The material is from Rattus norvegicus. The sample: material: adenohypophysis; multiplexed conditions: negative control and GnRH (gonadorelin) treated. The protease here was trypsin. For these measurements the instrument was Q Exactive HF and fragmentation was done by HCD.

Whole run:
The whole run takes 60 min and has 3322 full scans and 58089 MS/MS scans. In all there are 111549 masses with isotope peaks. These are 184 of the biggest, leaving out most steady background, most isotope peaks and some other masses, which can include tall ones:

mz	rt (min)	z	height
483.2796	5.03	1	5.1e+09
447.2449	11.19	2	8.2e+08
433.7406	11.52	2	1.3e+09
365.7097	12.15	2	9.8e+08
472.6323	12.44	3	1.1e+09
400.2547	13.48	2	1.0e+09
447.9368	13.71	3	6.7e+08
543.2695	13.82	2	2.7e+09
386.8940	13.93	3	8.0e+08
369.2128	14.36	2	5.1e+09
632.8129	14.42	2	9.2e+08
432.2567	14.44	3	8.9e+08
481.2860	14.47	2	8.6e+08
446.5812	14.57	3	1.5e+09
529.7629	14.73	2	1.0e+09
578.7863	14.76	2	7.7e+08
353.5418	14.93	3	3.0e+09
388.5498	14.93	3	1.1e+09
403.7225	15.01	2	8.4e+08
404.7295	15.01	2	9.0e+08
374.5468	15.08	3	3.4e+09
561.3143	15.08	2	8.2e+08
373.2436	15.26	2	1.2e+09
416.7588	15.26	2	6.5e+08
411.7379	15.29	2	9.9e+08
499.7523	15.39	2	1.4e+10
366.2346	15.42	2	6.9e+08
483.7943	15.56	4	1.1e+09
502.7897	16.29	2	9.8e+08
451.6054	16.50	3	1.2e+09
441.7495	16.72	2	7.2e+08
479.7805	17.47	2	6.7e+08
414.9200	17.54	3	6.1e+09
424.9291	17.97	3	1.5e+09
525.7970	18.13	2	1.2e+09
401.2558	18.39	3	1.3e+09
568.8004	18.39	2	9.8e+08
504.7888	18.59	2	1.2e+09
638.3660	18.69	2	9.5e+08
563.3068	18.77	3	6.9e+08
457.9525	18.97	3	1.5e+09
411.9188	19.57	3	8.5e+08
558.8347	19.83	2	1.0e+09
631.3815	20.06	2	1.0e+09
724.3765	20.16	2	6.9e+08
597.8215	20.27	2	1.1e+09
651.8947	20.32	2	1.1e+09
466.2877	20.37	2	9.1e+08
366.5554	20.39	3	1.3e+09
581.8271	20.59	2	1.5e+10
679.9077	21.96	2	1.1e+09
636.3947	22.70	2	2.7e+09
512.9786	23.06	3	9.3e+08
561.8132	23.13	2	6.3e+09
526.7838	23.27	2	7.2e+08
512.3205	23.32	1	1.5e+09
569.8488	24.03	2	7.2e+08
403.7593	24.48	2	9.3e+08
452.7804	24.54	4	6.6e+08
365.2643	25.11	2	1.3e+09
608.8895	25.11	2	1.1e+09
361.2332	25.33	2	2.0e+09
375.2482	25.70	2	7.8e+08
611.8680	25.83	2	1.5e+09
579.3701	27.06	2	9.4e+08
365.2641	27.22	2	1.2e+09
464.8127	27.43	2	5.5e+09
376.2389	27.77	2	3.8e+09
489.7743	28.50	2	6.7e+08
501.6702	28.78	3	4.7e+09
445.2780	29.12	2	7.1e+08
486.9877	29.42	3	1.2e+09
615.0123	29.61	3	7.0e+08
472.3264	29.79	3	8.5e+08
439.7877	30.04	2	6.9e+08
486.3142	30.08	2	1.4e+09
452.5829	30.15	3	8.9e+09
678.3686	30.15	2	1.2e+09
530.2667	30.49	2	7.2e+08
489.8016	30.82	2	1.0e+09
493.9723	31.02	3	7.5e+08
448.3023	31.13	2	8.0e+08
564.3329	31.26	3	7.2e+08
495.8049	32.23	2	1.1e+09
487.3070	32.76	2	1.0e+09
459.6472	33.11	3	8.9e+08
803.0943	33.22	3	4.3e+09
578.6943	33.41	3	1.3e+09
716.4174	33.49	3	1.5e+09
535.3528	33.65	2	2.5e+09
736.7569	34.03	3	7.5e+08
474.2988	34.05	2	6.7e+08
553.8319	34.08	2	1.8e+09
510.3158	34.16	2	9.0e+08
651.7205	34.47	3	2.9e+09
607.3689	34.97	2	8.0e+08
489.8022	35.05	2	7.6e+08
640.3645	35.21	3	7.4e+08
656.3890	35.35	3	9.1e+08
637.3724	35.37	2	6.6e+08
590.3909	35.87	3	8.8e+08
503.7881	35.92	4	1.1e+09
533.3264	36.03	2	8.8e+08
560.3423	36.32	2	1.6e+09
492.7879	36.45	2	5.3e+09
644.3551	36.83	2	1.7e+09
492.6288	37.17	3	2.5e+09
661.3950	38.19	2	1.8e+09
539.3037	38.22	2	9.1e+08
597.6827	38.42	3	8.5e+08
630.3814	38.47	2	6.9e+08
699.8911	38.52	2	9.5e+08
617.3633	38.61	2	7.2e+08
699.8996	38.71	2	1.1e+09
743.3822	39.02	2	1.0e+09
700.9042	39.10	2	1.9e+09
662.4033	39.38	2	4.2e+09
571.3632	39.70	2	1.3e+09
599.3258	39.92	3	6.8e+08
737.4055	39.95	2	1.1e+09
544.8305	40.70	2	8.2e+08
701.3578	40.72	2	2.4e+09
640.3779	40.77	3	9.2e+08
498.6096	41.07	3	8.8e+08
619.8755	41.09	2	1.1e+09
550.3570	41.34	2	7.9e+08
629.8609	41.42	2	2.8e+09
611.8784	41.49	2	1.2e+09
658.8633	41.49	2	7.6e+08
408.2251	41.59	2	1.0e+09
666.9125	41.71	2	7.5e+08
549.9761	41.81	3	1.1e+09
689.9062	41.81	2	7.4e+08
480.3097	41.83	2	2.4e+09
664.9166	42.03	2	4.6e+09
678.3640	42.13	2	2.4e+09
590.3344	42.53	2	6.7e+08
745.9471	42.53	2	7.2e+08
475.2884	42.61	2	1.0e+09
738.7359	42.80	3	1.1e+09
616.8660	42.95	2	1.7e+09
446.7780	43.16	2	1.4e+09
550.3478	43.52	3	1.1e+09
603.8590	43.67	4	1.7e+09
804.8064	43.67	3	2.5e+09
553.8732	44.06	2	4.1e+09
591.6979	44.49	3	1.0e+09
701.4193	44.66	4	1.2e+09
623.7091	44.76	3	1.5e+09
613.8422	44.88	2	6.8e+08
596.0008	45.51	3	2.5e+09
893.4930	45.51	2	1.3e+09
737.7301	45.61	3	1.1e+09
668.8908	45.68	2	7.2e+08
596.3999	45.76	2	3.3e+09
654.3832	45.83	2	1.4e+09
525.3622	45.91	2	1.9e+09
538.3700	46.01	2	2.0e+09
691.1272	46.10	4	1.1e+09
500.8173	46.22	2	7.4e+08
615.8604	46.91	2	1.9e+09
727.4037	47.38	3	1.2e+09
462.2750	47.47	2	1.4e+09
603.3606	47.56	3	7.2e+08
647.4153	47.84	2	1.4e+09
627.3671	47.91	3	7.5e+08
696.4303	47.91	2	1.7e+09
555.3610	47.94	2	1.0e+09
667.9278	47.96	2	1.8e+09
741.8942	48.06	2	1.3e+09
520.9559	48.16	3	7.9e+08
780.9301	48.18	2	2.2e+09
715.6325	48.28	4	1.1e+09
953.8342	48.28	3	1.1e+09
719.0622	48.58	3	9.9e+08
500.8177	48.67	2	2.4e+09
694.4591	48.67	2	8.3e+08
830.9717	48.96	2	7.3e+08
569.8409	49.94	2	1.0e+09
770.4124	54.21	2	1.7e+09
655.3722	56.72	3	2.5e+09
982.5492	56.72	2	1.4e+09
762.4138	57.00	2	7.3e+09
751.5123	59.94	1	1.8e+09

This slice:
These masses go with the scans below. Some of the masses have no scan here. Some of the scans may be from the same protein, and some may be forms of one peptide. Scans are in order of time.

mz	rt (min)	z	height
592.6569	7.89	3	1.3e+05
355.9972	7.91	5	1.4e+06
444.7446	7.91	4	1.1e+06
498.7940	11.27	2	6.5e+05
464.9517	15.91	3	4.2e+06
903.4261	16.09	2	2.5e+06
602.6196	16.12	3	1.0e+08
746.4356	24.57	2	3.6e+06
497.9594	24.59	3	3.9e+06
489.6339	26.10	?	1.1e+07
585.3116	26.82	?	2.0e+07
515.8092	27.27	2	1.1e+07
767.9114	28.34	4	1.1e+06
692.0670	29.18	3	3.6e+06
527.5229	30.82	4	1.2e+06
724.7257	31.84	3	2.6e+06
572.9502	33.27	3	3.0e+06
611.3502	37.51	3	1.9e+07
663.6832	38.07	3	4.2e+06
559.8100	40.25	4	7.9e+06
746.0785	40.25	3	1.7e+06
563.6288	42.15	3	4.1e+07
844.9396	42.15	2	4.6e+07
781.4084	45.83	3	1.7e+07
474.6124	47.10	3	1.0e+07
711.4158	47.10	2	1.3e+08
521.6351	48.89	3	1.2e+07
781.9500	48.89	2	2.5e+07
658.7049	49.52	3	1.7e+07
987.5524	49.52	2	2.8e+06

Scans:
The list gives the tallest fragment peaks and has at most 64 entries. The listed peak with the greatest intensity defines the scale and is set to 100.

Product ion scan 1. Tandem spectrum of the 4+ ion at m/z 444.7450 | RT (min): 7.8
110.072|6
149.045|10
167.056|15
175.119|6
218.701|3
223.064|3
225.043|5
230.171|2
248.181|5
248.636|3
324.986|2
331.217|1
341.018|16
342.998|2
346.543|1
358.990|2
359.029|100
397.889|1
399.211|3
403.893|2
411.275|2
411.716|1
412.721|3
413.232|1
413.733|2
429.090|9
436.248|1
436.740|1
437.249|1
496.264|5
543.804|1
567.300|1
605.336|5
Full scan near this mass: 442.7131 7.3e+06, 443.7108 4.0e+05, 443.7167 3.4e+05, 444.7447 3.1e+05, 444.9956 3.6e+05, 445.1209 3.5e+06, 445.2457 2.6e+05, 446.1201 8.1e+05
Peptide call: (tmt)-K(tmt)PHTN(deam)GDAPSHR
Est. probability: 85%
Could also be: anything else (15%)
Protein: TBC1 domain family, member 15 (Tbc1d15, F7EZ89)
Peak labels:
110.072  Imm-H
175.119  y_1
230.171  intact tag
248.636  y_4++
346.543  b_5+++
399.211  y_3
403.893  b_7+++
411.275  b_3++
496.264  y_4
567.300  y_5
605.336  b_7++

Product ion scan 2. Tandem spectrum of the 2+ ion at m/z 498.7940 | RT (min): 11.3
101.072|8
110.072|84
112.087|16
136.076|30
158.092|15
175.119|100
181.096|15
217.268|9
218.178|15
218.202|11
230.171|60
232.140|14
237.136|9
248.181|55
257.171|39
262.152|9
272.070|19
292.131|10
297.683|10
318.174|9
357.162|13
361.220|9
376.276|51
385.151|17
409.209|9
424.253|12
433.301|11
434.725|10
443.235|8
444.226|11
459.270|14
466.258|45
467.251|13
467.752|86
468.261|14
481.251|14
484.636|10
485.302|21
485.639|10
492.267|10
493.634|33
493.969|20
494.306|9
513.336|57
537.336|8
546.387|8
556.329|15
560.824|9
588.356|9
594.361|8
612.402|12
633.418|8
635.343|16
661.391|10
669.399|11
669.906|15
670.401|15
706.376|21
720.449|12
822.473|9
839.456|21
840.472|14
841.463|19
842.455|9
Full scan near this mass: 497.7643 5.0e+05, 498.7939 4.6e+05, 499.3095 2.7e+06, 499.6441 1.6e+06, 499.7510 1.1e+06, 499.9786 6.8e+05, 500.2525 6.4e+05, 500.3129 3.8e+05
Peptide call: (tmt)-GHLGVER
Est. probability: 25%
Could also be: anything else (75%)
Protein: non-specific serine/threonine protein kinase (Nek1, D3ZB99), if the peptide is right
Peak labels:
110.072  Imm-H
112.087  Imm-R-NH3
158.092  y_1-NH3
175.119  y_1
230.171  intact tag
297.683  b_4++
424.253  b_2
537.336  b_3
594.361  b_4
822.473  b_6

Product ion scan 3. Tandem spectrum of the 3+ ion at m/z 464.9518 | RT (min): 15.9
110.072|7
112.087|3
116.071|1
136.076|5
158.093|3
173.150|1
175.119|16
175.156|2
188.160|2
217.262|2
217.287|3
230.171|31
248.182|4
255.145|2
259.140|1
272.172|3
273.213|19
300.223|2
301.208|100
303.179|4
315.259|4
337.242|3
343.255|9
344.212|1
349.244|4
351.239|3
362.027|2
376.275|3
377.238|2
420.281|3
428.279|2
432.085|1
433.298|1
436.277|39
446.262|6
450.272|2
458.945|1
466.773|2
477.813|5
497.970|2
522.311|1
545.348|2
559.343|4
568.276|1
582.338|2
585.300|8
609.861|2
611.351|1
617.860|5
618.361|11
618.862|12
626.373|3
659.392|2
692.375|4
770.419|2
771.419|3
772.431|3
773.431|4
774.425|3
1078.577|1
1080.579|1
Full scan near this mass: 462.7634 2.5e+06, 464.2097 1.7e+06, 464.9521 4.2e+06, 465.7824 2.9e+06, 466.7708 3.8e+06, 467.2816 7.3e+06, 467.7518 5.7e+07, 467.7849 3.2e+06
Peptide call: (tmt)-NK(tmt)PGVYTR
Est. probability: 90%
Protein: Urokinase-type plasminogen activator (Plau, P29598) (or a close relative)
Peak labels:
112.087  Imm-R-NH3
136.076  Imm-Y
158.093  y_1-NH3
175.119  y_1
230.171  intact tag
259.140  y_2-NH3
344.212  b_1
351.239  b_2++
428.279  b_4++
458.945  p-H2O+++
477.813  b_5++
559.343  b_6++
609.861  b_7++
692.375  y_6

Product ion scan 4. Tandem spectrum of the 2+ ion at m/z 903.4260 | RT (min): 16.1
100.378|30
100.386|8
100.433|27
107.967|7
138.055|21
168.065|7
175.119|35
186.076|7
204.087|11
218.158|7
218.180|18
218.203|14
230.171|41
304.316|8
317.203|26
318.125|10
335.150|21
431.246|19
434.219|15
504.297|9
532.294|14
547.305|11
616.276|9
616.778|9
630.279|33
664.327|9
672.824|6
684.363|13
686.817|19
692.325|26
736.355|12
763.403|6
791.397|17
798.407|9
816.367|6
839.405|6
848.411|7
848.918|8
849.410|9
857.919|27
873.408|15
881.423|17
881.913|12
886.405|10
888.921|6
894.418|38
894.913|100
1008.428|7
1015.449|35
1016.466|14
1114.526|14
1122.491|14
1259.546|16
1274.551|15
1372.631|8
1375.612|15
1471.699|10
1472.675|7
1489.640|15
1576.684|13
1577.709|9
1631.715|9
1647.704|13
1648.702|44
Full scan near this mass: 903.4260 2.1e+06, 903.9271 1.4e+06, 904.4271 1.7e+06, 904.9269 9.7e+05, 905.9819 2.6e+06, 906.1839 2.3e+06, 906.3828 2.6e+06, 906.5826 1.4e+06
Peptide call: (tmt)-SNTC(cam)VGC(cam)NHLVC(cam)R
Est. probability: 99%
Protein: Synaptotagmin-like protein 4 (Sytl4, Q8VHQ7)
Peak labels:
175.119  y_1
230.171  intact tag
317.203  b_1
318.125  y_2-NH3
335.150  y_2
431.246  b_2
434.219  y_3
504.297  a_3
532.294  b_3
547.305  y_4
630.279  b_9++
664.327  a_4
684.363  y_5
686.817  b_10++
692.325  b_4
736.355  b_11++
763.403  a_5
791.397  b_5
798.407  y_6
816.367  b_12++
848.411  b_6
894.418  p-H2O++
894.913  p-NH3++
1015.449  y_8
1114.526  y_9
1122.491  b_8
1259.546  b_9
1274.551  y_10
1372.631  b_10
1375.612  y_11
1471.699  b_11
1489.640  y_12
1631.715  b_12

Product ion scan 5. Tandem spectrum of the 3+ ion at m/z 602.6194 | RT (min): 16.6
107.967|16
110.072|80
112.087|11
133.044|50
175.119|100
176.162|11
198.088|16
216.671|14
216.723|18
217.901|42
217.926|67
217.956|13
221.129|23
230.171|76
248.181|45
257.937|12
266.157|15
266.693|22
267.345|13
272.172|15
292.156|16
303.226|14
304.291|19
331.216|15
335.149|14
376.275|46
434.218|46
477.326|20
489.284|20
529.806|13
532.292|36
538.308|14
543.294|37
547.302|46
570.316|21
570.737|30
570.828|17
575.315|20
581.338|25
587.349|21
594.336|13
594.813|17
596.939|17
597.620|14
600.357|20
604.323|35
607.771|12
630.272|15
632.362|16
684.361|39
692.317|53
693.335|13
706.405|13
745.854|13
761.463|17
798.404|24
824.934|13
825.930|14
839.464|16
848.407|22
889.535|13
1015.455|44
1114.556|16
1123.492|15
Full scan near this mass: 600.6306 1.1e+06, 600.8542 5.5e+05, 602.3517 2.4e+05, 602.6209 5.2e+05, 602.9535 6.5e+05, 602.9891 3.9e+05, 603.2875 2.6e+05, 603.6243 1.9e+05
Same neutral mass as scan 4, at another charge. The peaks in common include that scan's b_9++, y_1, y_2, y_3, y_4, y_5, y_6 and y_8.
Peptide call: (tmt)-SNTC(cam)VGC(cam)NHLVC(cam)R
Est. probability: 99%
Protein: Synaptotagmin-like protein 4 (Sytl4, Q8VHQ7)
Peak labels:
110.072  Imm-H
112.087  Imm-R-NH3
133.044  Imm-C(cam)
175.119  y_1
230.171  intact tag
335.149  y_2
434.218  y_3
532.292  b_3
547.302  y_4
596.939  p-NH3+++
630.272  b_9++
684.361  y_5
692.317  b_4
798.404  y_6
848.407  b_6
1015.455  y_8

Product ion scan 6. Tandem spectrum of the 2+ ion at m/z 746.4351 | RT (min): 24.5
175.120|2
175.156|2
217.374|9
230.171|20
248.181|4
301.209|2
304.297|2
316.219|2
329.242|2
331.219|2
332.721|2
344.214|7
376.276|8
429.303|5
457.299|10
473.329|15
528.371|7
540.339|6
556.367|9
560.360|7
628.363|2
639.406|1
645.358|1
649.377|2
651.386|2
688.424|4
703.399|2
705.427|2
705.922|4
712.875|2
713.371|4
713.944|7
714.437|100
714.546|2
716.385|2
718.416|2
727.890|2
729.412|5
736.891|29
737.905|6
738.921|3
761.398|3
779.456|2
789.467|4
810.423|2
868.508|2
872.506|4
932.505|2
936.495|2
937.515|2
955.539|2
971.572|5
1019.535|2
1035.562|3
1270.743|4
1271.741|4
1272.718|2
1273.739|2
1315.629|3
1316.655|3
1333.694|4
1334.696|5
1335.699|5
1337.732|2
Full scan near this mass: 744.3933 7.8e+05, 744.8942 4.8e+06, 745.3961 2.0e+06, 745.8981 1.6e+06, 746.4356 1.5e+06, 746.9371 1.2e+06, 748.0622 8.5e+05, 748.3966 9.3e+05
Peptide call: (tmt)-NIVM(ox)TQSPK(tmt)
Est. probability: 99%
Peak labels:
230.171  intact tag
316.219  a_1
344.214  b_1
376.276  y_1
429.303  a_2
457.299  b_2
473.329  y_2
528.371  a_3
556.367  b_3
560.360  y_3
639.406  b_4-CH4SO
688.424  y_4
703.399  b_4
714.437  p-CH4SO++
789.467  y_5
868.508  b_6-CH4SO
872.506  y_6-CH4SO
932.505  b_6
936.495  y_6
955.539  b_7-CH4SO
971.572  y_7-CH4SO
1019.535  b_7
1035.562  y_7

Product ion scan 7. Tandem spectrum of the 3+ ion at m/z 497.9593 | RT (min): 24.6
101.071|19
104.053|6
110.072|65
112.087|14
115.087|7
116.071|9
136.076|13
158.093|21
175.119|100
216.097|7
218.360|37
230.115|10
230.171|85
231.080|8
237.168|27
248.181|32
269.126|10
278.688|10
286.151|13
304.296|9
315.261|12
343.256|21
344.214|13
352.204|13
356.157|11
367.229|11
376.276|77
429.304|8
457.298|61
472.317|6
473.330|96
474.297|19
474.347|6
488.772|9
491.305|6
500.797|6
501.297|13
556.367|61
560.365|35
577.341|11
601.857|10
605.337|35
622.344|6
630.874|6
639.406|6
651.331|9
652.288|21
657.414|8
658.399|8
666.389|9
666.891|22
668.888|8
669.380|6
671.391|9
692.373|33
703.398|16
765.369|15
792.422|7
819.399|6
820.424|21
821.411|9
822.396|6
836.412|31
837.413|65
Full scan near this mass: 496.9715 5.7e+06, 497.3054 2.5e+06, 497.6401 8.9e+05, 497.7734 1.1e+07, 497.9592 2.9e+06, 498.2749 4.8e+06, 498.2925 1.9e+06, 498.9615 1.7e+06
The same neutral mass as scan 6, at another charge and at about the same time. The peaks in common include that scan's b_1, b_2, b_3, b_4, y_1, y_2 and y_3.
Peptide call: (tmt)-NIVM(ox)TQSPK(tmt)
Est. probability: 99%
Peak labels:
101.071  Imm-Q
104.053  Imm-M
230.171  intact tag
237.168  y_2++
344.214  b_1
376.276  y_1
429.304  a_2
457.298  b_2
473.330  y_2
556.367  b_3
560.365  y_3
639.406  b_4-CH4SO
671.391  y_4-NH3
703.398  b_4

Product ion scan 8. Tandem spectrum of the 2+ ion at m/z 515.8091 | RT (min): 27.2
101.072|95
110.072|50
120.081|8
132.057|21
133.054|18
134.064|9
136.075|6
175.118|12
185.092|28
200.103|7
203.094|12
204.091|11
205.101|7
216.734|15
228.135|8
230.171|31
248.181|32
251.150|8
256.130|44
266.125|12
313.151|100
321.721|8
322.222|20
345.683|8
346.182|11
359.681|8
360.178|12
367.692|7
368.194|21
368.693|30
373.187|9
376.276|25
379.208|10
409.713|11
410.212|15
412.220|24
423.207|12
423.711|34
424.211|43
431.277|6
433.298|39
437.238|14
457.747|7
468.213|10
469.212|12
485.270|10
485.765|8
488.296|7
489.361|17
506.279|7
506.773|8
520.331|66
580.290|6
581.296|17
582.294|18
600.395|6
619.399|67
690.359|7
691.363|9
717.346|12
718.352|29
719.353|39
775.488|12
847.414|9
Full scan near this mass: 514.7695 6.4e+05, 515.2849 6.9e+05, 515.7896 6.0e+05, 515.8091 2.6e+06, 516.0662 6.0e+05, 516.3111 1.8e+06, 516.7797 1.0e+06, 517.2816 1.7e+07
Peptide call: (ac)-AAAGVVSGK(tmt)
Est. probability: 99%
Protein: TBC1 domain family, member 15 (Tbc1d15, F7EZ89)
Peak labels:
185.092  b_2
200.103  int AAG
228.135  a_3
230.171  intact tag
256.130  b_3
313.151  b_4
376.276  y_1
412.220  b_5
433.298  y_2
520.331  y_3
619.399  y_4
775.488  y_6

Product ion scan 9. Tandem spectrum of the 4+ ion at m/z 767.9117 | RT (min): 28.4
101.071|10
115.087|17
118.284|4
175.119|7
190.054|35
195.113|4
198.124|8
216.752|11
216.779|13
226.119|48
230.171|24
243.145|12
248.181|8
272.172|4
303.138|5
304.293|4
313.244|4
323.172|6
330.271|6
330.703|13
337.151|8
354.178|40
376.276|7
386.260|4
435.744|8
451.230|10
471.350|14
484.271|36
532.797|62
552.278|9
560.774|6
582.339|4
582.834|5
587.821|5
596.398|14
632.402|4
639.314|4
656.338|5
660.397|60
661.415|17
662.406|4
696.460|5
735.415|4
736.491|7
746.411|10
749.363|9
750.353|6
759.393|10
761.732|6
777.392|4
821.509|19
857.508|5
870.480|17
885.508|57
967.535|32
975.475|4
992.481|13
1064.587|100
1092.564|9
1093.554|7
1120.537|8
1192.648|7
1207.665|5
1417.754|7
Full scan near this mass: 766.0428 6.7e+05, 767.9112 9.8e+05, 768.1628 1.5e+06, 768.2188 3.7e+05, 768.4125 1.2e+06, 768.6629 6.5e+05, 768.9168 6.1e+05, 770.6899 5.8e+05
Peptide call: (ac)-M(ox)LK(tmt)PQPPQQTSQPQQPPPTQQAVAR
Est. probability: 90%
Protein: Ataxin 2-like (Atxn2l, A0A0G2JYE0)
Peak labels:
101.071  Imm-Q
175.119  y_1
190.054  b_1
195.113  int PP
198.124  int PQ-CO
226.119  int PQ
230.171  intact tag
303.138  b_2
323.172  int PQP
330.703  b_3++
354.178  int PQQ
435.744  y_8++
451.230  int QPPQ
471.350  int LK(tmt)
484.271  y_9++
532.797  y_10++
552.278  int PPQQT
587.821  y_11-H2O++
596.398  b_3-CH4SO
632.402  a_3
639.314  int PPQQTS
660.397  b_3
696.460  int LK(tmt)PQ
821.509  b_5-CH4SO
857.508  a_5
870.480  y_8
885.508  b_5
967.535  y_9
1064.587  y_10
1092.564  y_20++
1192.648  y_11
1207.665  b_8
1417.754  y_13

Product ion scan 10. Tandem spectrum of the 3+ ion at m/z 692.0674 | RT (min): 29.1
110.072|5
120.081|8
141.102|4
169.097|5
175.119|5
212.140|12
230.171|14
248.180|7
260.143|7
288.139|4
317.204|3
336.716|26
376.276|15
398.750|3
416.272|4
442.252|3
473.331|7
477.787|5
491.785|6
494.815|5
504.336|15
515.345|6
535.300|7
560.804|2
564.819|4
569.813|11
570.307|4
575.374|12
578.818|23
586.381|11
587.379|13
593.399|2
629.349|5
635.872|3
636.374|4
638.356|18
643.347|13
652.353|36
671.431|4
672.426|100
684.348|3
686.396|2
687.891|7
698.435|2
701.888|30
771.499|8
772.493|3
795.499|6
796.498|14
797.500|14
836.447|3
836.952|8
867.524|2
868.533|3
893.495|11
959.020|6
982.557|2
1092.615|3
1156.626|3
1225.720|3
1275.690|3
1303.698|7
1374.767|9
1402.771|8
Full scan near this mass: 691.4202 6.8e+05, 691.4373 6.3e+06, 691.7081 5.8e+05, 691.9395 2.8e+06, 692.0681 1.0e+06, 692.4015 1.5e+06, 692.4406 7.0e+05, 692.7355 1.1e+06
Peptide call: (tmt)-RPASGQGVSSFVPAQK(tmt)
Est. probability: 99%
Protein: non-specific serine/threonine protein kinase (Nek1, D3ZB99)
Peak labels:
120.081  Imm-F
141.102  int PA-CO
169.097  int PA
230.171  intact tag
336.716  y_4++
376.276  y_1
442.252  b_7++
491.785  b_8++
504.336  y_2
535.300  b_9++
569.813  b_10-H2O++
570.307  b_10-NH3++
575.374  y_3
578.818  b_10++
643.347  b_11-H2O++
652.353  b_11++
672.426  y_4
686.396  p-NH3+++
701.888  b_12++
771.499  y_5
836.447  y_15-NH3++
982.557  b_8
1156.626  b_10
1303.698  b_11
1374.767  a_12
1402.771  b_12

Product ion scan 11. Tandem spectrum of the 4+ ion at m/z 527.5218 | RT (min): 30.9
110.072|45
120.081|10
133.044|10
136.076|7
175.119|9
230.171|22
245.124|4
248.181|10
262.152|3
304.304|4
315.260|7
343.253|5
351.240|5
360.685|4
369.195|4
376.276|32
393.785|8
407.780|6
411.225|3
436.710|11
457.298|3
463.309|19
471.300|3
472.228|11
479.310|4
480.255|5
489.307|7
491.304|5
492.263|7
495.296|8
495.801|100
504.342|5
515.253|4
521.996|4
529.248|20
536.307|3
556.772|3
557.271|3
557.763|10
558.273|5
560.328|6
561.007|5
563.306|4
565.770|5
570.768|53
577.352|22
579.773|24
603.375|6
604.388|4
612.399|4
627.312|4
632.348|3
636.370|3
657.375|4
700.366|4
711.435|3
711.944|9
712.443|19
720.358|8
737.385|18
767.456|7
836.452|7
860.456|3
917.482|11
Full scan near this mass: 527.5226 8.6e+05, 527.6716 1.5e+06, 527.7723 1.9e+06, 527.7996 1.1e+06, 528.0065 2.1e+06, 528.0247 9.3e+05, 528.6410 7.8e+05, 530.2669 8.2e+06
Peptide call: (tmt)-FN(deam)AHGDANTIVC(cam)NSK(tmt)
Est. probability: 98%
Protein: Galectin-1 (Lgals1, P11762)
Peak labels:
110.072  Imm-H
120.081  Imm-F
133.044  Imm-C(cam)
230.171  intact tag
360.685  y_4-NH3++
369.195  y_4++
376.276  y_1
436.710  b_6++
463.309  y_2
472.228  b_7++
492.263  b_2
529.248  b_8++
560.328  y_3-NH3
563.306  b_3
570.768  b_9-H2O++
577.352  y_3
579.773  b_9++
627.312  b_10-H2O++
700.366  b_4
720.358  y_4-NH3
737.385  y_4
836.452  y_5

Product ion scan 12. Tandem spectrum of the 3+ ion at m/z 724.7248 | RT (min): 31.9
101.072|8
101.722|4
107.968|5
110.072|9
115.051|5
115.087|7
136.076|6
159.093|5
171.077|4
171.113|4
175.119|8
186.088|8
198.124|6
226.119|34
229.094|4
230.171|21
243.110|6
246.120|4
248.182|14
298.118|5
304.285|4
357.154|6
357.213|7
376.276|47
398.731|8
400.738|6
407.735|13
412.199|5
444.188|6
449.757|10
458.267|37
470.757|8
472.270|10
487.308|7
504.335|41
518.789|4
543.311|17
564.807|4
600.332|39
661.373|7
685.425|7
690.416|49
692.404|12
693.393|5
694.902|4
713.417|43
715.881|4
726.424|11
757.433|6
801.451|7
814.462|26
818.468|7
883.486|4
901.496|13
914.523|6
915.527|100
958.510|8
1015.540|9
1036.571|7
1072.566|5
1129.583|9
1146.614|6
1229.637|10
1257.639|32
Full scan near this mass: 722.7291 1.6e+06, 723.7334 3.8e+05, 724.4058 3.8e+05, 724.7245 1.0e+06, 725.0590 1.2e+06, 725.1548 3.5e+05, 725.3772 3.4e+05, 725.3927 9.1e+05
Peptide call: (tmt)-GGGAAGLTSGGGGQPQWQK(tmt)
Est. probability: 99%
Protein: SH2B adapter protein 1 (Sh2b1, Q62985)
Peak labels:
101.072  Imm-Q
115.051  int GG
159.093  Imm-W
171.113  int GL
186.088  int GQ
198.124  int QP-CO
226.119  int QP
229.094  int GGGG
230.171  intact tag
243.110  int GGQ
376.276  y_1
412.199  int PQW
449.757  y_5-NH3++
458.267  y_5++
472.270  b_4
487.308  y_2-NH3
504.335  y_2
543.311  b_5
600.332  b_6
685.425  a_7
690.416  y_3
713.417  b_7
801.451  y_4-NH3
814.462  b_8
818.468  y_4
883.486  b_9-H2O
901.496  b_9
915.527  y_5
958.510  b_10
1015.540  b_11
1072.566  b_12
1129.583  b_13
1257.639  b_14

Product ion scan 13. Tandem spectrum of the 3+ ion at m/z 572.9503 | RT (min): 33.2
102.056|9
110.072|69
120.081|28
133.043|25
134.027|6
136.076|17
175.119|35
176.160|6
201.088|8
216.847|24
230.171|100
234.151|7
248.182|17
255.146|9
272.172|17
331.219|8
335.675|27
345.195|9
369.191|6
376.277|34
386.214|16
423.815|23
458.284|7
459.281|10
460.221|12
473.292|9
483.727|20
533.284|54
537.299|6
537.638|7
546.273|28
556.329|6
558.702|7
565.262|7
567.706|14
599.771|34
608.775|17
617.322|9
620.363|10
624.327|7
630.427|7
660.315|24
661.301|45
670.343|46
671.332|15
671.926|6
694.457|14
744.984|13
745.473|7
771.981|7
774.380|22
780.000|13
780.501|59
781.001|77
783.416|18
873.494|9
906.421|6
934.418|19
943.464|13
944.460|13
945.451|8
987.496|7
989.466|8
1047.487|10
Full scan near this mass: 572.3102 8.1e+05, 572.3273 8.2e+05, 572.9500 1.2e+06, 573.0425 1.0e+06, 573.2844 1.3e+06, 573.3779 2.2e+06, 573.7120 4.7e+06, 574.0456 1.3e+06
Peptide call: (tmt)-DSNN(deam)LC(cam)LHFNPR
Est. probability: 95%
Protein: Galectin-1 (Lgals1, P11762)
Peak labels:
110.072  Imm-H
120.081  Imm-F
133.043  Imm-C(cam)
175.119  y_1
230.171  intact tag
255.146  y_2-NH3
272.172  y_2
335.675  y_5++
345.195  b_1
369.191  y_3-NH3
386.214  y_3
533.284  y_4
546.273  b_3
661.301  b_4
670.343  y_5
774.380  b_5
783.416  y_6
906.421  a_6
934.418  b_6
943.464  y_7
944.460  y_7 isotope
1047.487  b_7

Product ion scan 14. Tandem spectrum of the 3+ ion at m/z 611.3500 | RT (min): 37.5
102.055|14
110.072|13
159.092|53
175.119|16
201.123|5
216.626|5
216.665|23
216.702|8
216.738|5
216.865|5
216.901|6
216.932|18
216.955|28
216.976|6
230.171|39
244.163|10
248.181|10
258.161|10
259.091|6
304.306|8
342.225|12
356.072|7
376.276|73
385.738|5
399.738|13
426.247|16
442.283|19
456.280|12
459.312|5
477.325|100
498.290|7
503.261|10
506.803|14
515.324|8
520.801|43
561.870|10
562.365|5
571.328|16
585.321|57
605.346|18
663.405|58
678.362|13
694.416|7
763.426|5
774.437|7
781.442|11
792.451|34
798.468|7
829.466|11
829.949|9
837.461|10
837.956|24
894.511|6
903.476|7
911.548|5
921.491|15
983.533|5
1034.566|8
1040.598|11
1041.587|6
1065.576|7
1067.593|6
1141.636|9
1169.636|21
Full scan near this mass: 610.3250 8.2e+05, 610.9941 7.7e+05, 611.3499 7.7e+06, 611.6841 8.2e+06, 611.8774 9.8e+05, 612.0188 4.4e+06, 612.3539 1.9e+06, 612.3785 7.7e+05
Peptide call: (tmt)-REPVSLEEWTK(tmt)
Est. probability: 99%
Protein: TBC1 domain family, member 15 (Tbc1d15, F7EZ89)
Peak labels:
102.055  Imm-E
159.092  Imm-W
201.123  int SL
230.171  intact tag
258.161  b_2++
259.091  int EE
376.276  y_1
399.738  b_5++
456.280  b_6++
459.312  y_2-H2O
477.325  y_2
498.290  b_2-NH3
520.801  b_7++
585.321  b_8++
605.346  p-H2O+++
663.405  y_3
678.362  b_9++
694.416  b_4-NH3
774.437  y_4-H2O
781.442  b_5-NH3
792.451  y_4
798.468  b_5
903.476  y_5-H2O
911.548  b_6
921.491  y_5
1034.566  y_6
1040.598  b_7
1141.636  a_8
1169.636  b_8

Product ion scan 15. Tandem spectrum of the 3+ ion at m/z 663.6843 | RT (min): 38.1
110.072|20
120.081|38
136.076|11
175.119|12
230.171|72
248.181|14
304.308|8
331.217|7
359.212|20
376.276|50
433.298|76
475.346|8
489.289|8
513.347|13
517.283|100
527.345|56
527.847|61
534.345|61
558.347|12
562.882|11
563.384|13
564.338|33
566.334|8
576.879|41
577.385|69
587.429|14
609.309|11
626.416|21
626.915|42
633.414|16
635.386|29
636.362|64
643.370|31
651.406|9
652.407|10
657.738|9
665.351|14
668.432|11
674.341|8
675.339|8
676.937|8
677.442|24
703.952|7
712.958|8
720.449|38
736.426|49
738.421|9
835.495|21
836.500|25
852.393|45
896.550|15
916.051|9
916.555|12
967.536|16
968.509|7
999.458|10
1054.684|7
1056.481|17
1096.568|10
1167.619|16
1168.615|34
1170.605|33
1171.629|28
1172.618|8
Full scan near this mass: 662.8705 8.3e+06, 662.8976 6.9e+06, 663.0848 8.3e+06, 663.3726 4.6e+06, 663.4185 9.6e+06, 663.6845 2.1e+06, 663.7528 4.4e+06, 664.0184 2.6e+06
Peptide call: (tmt)-YSEAGDFGNVSVTGK(tmt)
Est. probability: 99%
Protein: Synaptotagmin-like protein 4 (Sytl4, Q8VHQ7)
Peak labels:
120.081  Imm-F
136.076  Imm-Y
230.171  intact tag
376.276  y_1
433.298  y_2
534.345  y_3
609.309  b_3
633.414  y_4
720.449  y_5
852.393  b_6
999.458  b_7
1056.481  b_8

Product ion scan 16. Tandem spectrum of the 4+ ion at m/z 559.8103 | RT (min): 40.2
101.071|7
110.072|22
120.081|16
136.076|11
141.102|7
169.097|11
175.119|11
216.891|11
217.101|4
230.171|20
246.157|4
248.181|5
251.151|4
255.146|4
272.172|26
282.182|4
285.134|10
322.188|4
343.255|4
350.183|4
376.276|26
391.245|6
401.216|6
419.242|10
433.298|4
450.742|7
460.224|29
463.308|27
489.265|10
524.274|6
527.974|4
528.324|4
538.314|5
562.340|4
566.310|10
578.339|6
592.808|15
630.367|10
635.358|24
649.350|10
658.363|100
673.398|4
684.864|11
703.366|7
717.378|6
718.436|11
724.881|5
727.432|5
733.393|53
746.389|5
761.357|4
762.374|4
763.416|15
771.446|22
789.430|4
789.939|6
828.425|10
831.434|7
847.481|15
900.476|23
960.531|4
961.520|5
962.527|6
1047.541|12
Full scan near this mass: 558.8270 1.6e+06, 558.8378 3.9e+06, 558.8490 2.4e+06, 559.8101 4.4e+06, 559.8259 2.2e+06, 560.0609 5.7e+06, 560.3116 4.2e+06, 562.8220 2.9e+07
Peptide call: (tmt)-DDVVLPALHFHQGDSK(tmt)
Est. probability: 99%
Protein: TBC1 domain family, member 15 (Tbc1d15, F7EZ89)
Peak labels:
101.071  Imm-Q
110.072  Imm-H
120.081  Imm-F
141.102  int PA-CO
169.097  int PA
230.171  intact tag
251.151  int LH
282.182  int LPA
285.134  int HF
322.188  int ALH
376.276  y_1
419.242  int PALH
450.742  y_6++
460.224  b_2
463.308  y_2
489.265  y_11+++
524.274  y_7++
566.310  int PALHF
578.339  y_3
592.808  y_8++
630.367  a_4
635.358  y_4
649.350  y_9++
658.363  b_4
684.864  y_10++
703.366  int PALHFH
724.881  y_11-NH3++
733.393  y_11++
746.389  y_5-NH3
763.416  y_5
771.446  b_5
789.939  y_12++
900.476  y_6
1047.541  y_7

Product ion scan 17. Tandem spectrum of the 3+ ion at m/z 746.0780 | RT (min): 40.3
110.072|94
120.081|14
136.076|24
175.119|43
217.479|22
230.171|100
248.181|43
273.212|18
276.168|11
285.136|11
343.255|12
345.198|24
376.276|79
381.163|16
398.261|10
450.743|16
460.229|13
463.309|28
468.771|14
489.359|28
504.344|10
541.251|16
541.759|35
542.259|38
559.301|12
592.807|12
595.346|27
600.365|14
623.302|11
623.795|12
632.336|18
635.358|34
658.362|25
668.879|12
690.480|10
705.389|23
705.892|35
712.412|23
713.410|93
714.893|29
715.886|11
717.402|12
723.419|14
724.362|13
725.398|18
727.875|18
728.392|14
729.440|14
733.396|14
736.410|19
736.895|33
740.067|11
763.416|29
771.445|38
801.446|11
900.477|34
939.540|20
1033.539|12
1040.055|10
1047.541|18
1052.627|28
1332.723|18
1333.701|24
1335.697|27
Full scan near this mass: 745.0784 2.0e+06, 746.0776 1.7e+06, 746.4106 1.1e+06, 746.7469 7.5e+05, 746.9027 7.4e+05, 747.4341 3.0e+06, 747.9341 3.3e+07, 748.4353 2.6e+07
Same neutral mass as scan 16, at another charge and at about the same time. Shared peaks include that scan's y_2, y_4, y_5, y_6, y_6++, y_7, y_8++ and y_11++.
Peptide call: (tmt)-DDVVLPALHFHQGDSK(tmt)
Est. probability: 99%
Protein: TBC1 domain family, member 15 (Tbc1d15, F7EZ89)
Peak labels:
110.072  Imm-H
120.081  Imm-F
230.171  intact tag
345.198  b_1
376.276  y_1
450.743  y_6++
460.229  b_2
463.309  y_2
559.301  b_3
592.807  y_8++
595.346  b_9++
635.358  y_4
658.362  b_4
668.879  b_10++
733.396  y_11++
740.067  p-H2O+++
763.416  y_5
771.445  b_5
801.446  b_12++
900.477  y_6
939.540  b_7
1047.541  y_7
1052.627  b_8

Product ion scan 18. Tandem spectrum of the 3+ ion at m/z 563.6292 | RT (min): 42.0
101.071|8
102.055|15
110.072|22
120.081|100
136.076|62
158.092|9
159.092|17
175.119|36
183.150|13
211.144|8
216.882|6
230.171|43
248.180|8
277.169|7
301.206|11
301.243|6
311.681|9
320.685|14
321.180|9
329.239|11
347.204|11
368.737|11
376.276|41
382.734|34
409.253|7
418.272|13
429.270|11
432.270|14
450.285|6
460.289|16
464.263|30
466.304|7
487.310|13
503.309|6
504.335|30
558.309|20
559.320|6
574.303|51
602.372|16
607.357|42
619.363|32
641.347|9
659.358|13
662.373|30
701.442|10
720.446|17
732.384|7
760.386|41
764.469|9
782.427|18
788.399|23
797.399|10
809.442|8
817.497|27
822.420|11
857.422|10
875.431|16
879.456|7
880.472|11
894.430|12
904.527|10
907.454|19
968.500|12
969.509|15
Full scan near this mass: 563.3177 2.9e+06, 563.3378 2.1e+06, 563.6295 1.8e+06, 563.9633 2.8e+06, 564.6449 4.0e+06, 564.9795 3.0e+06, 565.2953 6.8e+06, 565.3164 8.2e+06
Peptide call: (tmt)-ATGDWFYDQK(tmt)
Est. probability: 99%
Protein: Synaptotagmin-like protein 4 (Sytl4, Q8VHQ7)
Peak labels:
101.071  Imm-Q
120.081  Imm-F
136.076  Imm-Y
159.092  Imm-W
230.171  intact tag
301.206  b_1
376.276  y_1
487.310  y_2-NH3
504.335  y_2
574.303  b_4
619.363  y_3
760.386  b_5
782.427  y_4
879.456  a_6
907.454  b_6
Probably co-isolated: (tmt)-VAFDFAAR (2+, m/z 563.32): y_1 175.119, y_4 464.263, b_4 662.373, y_7 797.399, b_5 809.442, b_6 880.472

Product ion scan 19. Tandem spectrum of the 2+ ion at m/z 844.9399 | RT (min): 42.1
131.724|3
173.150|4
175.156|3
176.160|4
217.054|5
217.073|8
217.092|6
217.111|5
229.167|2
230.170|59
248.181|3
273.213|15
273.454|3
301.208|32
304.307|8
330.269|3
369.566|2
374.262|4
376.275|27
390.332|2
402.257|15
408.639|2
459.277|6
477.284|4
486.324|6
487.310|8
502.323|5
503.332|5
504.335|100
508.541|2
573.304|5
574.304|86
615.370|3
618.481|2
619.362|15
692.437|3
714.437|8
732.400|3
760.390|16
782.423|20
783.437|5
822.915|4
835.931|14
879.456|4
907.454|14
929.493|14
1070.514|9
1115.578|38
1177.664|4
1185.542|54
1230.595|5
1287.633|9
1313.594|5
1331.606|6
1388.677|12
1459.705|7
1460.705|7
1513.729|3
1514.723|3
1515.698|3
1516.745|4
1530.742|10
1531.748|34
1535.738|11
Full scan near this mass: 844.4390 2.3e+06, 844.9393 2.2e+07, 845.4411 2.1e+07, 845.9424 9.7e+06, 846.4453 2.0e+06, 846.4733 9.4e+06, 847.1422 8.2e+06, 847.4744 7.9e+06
Same neutral mass as scan 18, in a different charge state and at about the same time. Recurring here: scan 18's b_1, b_4, b_5, b_6, y_1, y_2, y_3 and y_4.
Peptide call: (tmt)-ATGDWFYDQK(tmt)
Est. probability: 99%
Protein: Synaptotagmin-like protein 4 (Sytl4, Q8VHQ7)
Peak labels:
230.170  intact tag
273.213  a_1
301.208  b_1
374.262  a_2
376.275  y_1
402.257  b_2
459.277  b_3
486.324  y_2-H2O
487.310  y_2-NH3
504.335  y_2
574.304  b_4
619.362  y_3
760.390  b_5
782.423  y_4
835.931  p-H2O++
879.456  a_6
907.454  b_6
929.493  y_5
1070.514  b_7
1115.578  y_6
1185.542  b_8
1230.595  y_7
1287.633  y_8
1313.594  b_9
1388.677  y_9

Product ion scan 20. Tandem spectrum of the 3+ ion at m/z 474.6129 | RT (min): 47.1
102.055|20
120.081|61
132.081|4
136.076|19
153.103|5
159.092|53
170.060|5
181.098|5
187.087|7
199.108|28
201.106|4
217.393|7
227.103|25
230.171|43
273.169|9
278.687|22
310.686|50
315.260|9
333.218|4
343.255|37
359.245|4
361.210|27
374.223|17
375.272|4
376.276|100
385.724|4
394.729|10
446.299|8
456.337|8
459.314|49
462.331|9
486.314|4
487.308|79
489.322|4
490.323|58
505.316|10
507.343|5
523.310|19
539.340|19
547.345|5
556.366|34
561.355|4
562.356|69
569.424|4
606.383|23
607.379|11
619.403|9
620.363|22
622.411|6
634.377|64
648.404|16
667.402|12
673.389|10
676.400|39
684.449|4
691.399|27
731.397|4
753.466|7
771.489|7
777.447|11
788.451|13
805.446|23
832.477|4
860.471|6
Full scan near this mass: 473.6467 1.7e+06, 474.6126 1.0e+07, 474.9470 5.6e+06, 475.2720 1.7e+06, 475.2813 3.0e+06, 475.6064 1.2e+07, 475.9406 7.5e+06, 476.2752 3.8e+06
Peptide call: (tmt)-SGLFPEWK(tmt)
Est. probability: 99%
Protein: Synaptotagmin-like protein 4 (Sytl4, Q8VHQ7)
Peak labels:
102.055  Imm-E
120.081  Imm-F
159.092  Imm-W
199.108  int PE-CO
227.103  int PE
230.171  intact tag
273.169  y_2-NH3++
359.245  y_1-NH3
374.223  b_2
376.276  y_1
385.724  y_4-H2O++
394.729  y_4++
459.314  a_3
487.308  b_3
562.356  y_2
606.383  a_4
634.377  b_4
673.389  y_3-H2O
691.399  y_3
788.451  y_4
832.477  a_6
860.471  b_6

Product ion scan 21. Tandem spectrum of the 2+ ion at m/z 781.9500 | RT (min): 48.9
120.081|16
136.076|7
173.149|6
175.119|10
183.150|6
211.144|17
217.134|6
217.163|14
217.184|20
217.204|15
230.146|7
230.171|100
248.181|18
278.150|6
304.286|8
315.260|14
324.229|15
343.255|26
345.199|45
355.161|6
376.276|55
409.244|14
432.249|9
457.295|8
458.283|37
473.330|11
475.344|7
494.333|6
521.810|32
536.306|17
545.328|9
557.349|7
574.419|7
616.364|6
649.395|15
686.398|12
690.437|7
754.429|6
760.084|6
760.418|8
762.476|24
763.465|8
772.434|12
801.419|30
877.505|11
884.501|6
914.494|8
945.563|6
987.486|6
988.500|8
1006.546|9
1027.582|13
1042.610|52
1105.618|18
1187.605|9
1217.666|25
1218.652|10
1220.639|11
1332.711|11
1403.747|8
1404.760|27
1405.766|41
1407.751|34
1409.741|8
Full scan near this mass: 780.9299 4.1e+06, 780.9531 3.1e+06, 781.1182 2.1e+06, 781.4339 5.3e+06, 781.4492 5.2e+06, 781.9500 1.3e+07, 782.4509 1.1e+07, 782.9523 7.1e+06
Peptide call: (tmt)-IDVEDILC(cam)K(tmt)
Est. probability: 99%
Protein: TBC1 domain family, member 15 (Tbc1d15, F7EZ89)
Peak labels:
230.171  intact tag
315.260  a_1
343.255  b_1
376.276  y_1
458.283  b_2
536.306  y_2
557.349  b_3
649.395  y_3
686.398  b_4
762.476  y_4
801.419  b_5
877.505  y_5
914.494  b_6
1006.546  y_6
1027.582  b_7
1105.618  y_7
1187.605  b_8
1220.639  y_8

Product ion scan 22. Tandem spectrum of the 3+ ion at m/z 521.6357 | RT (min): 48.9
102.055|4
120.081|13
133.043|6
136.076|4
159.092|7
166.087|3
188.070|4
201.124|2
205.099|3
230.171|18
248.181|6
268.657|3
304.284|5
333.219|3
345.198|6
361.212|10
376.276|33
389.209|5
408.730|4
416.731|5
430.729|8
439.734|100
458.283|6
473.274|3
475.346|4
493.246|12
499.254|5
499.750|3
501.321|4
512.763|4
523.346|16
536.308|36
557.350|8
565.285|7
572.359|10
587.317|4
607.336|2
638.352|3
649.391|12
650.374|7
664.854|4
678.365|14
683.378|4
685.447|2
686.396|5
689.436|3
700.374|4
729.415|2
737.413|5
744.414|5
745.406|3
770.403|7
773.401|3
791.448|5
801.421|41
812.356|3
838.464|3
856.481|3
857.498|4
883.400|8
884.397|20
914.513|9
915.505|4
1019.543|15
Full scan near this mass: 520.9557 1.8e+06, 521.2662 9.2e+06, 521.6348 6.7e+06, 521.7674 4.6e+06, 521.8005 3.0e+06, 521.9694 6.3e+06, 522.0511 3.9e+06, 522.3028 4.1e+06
The same neutral mass as scan 21, at another charge and at about the same time. Recurring here: scan 21's b_2, b_3, b_4, b_5, b_6, y_1, y_2 and y_3.
Peptide call: (tmt)-IDVEDILC(cam)K(tmt)
Est. probability: 98%
Protein: TBC1 domain family, member 15 (Tbc1d15, F7EZ89)
Peak labels:
102.055  Imm-E
133.043  Imm-C(cam)
230.171  intact tag
268.657  y_2++
376.276  y_1
458.283  b_2
536.308  y_2
557.350  b_3
649.391  y_3
686.396  b_4
801.421  b_5
914.513  b_6

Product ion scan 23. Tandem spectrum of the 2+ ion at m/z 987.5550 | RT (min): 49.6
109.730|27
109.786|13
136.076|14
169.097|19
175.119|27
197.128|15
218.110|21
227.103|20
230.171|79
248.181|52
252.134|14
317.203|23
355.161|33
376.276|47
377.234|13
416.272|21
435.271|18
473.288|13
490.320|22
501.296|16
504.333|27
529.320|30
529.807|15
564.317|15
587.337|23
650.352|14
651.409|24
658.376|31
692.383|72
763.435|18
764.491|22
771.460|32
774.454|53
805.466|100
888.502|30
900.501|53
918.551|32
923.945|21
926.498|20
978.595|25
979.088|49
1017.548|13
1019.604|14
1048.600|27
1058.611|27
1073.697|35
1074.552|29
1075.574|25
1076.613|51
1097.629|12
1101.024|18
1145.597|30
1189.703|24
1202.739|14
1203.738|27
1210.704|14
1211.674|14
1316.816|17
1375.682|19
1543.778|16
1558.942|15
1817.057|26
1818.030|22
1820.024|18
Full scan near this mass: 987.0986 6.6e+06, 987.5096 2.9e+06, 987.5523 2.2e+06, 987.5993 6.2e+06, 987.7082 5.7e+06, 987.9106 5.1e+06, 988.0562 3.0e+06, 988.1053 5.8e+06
Peptide call: (tmt)-FIC(cam)IYPAYLNNK(tmt)
Est. probability: 90%
Protein: Signal recognition particle 19 kDa protein (Srp19, A0A8I6AFH8)
Peak labels:
136.076  Imm-Y
230.171  intact tag
376.276  y_1
377.234  b_1
473.288  y_2-NH3
490.320  b_2
587.337  y_3-NH3
650.352  b_3
763.435  b_4
926.498  b_5
1048.600  y_7
1211.674  y_8

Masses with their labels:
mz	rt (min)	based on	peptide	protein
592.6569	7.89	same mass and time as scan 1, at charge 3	(tmt)-K(tmt)PHTN(deam)GDAPSHR	Tbc1d15
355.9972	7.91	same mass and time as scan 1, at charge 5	(tmt)-K(tmt)PHTN(deam)GDAPSHR	Tbc1d15
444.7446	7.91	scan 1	(tmt)-K(tmt)PHTN(deam)GDAPSHR	Tbc1d15
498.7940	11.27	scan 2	(tmt)-GHLGVER (only a guess)	Nek1, if the peptide is right
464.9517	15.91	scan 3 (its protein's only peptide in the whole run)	(tmt)-NK(tmt)PGVYTR	Plau (or a close relative) (rests on one peptide)
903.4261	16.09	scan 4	(tmt)-SNTC(cam)VGC(cam)NHLVC(cam)R	Sytl4
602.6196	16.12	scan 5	(tmt)-SNTC(cam)VGC(cam)NHLVC(cam)R	Sytl4
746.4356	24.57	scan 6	(tmt)-NIVM(ox)TQSPK(tmt)	-
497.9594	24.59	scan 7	(tmt)-NIVM(ox)TQSPK(tmt)	-
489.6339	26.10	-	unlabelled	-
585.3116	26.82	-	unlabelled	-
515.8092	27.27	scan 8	(ac)-AAAGVVSGK(tmt)	Tbc1d15
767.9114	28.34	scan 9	(ac)-M(ox)LK(tmt)PQPPQQTSQPQQPPPTQQAVAR	Atxn2l
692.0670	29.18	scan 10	(tmt)-RPASGQGVSSFVPAQK(tmt)	Nek1
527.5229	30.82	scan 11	(tmt)-FN(deam)AHGDANTIVC(cam)NSK(tmt)	Lgals1
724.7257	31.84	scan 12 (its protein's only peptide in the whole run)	(tmt)-GGGAAGLTSGGGGQPQWQK(tmt)	Sh2b1 (rests on one peptide)
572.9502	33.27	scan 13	(tmt)-DSNN(deam)LC(cam)LHFNPR	Lgals1
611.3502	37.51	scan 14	(tmt)-REPVSLEEWTK(tmt)	Tbc1d15
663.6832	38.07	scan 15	(tmt)-YSEAGDFGNVSVTGK(tmt)	Sytl4
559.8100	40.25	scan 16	(tmt)-DDVVLPALHFHQGDSK(tmt)	Tbc1d15
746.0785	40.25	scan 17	(tmt)-DDVVLPALHFHQGDSK(tmt)	Tbc1d15
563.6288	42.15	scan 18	(tmt)-ATGDWFYDQK(tmt)	Sytl4
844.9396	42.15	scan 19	(tmt)-ATGDWFYDQK(tmt)	Sytl4
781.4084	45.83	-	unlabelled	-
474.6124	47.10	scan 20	(tmt)-SGLFPEWK(tmt)	Sytl4
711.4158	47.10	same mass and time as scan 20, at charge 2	(tmt)-SGLFPEWK(tmt)	Sytl4
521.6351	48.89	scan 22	(tmt)-IDVEDILC(cam)K(tmt)	Tbc1d15
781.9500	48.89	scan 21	(tmt)-IDVEDILC(cam)K(tmt)	Tbc1d15
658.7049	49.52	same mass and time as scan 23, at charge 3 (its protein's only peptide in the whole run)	(tmt)-FIC(cam)IYPAYLNNK(tmt)	Srp19 (rests on one peptide)
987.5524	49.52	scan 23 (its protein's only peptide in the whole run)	(tmt)-FIC(cam)IYPAYLNNK(tmt)	Srp19 (rests on one peptide)

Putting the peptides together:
- Scans 1, 8, 14, 16, 17, 21 and 22: 5 peptides of TBC1 domain family, member 15 (Tbc1d15, F7EZ89). These scans cover residues 2-10, 109-120, 156-171, 314-324 and 598-606 of its 688 residues.
- Scans 4, 5, 15, 18, 19 and 20: 4 peptides of Synaptotagmin-like protein 4 (Sytl4, Q8VHQ7). These scans cover residues 77-89, 114-123, 221-228 and 346-360 of its 672 residues.
- Scans 11 and 13: 2 peptides of Galectin-1 (Lgals1, P11762). These scans cover residues 38-64 of its 135 residues.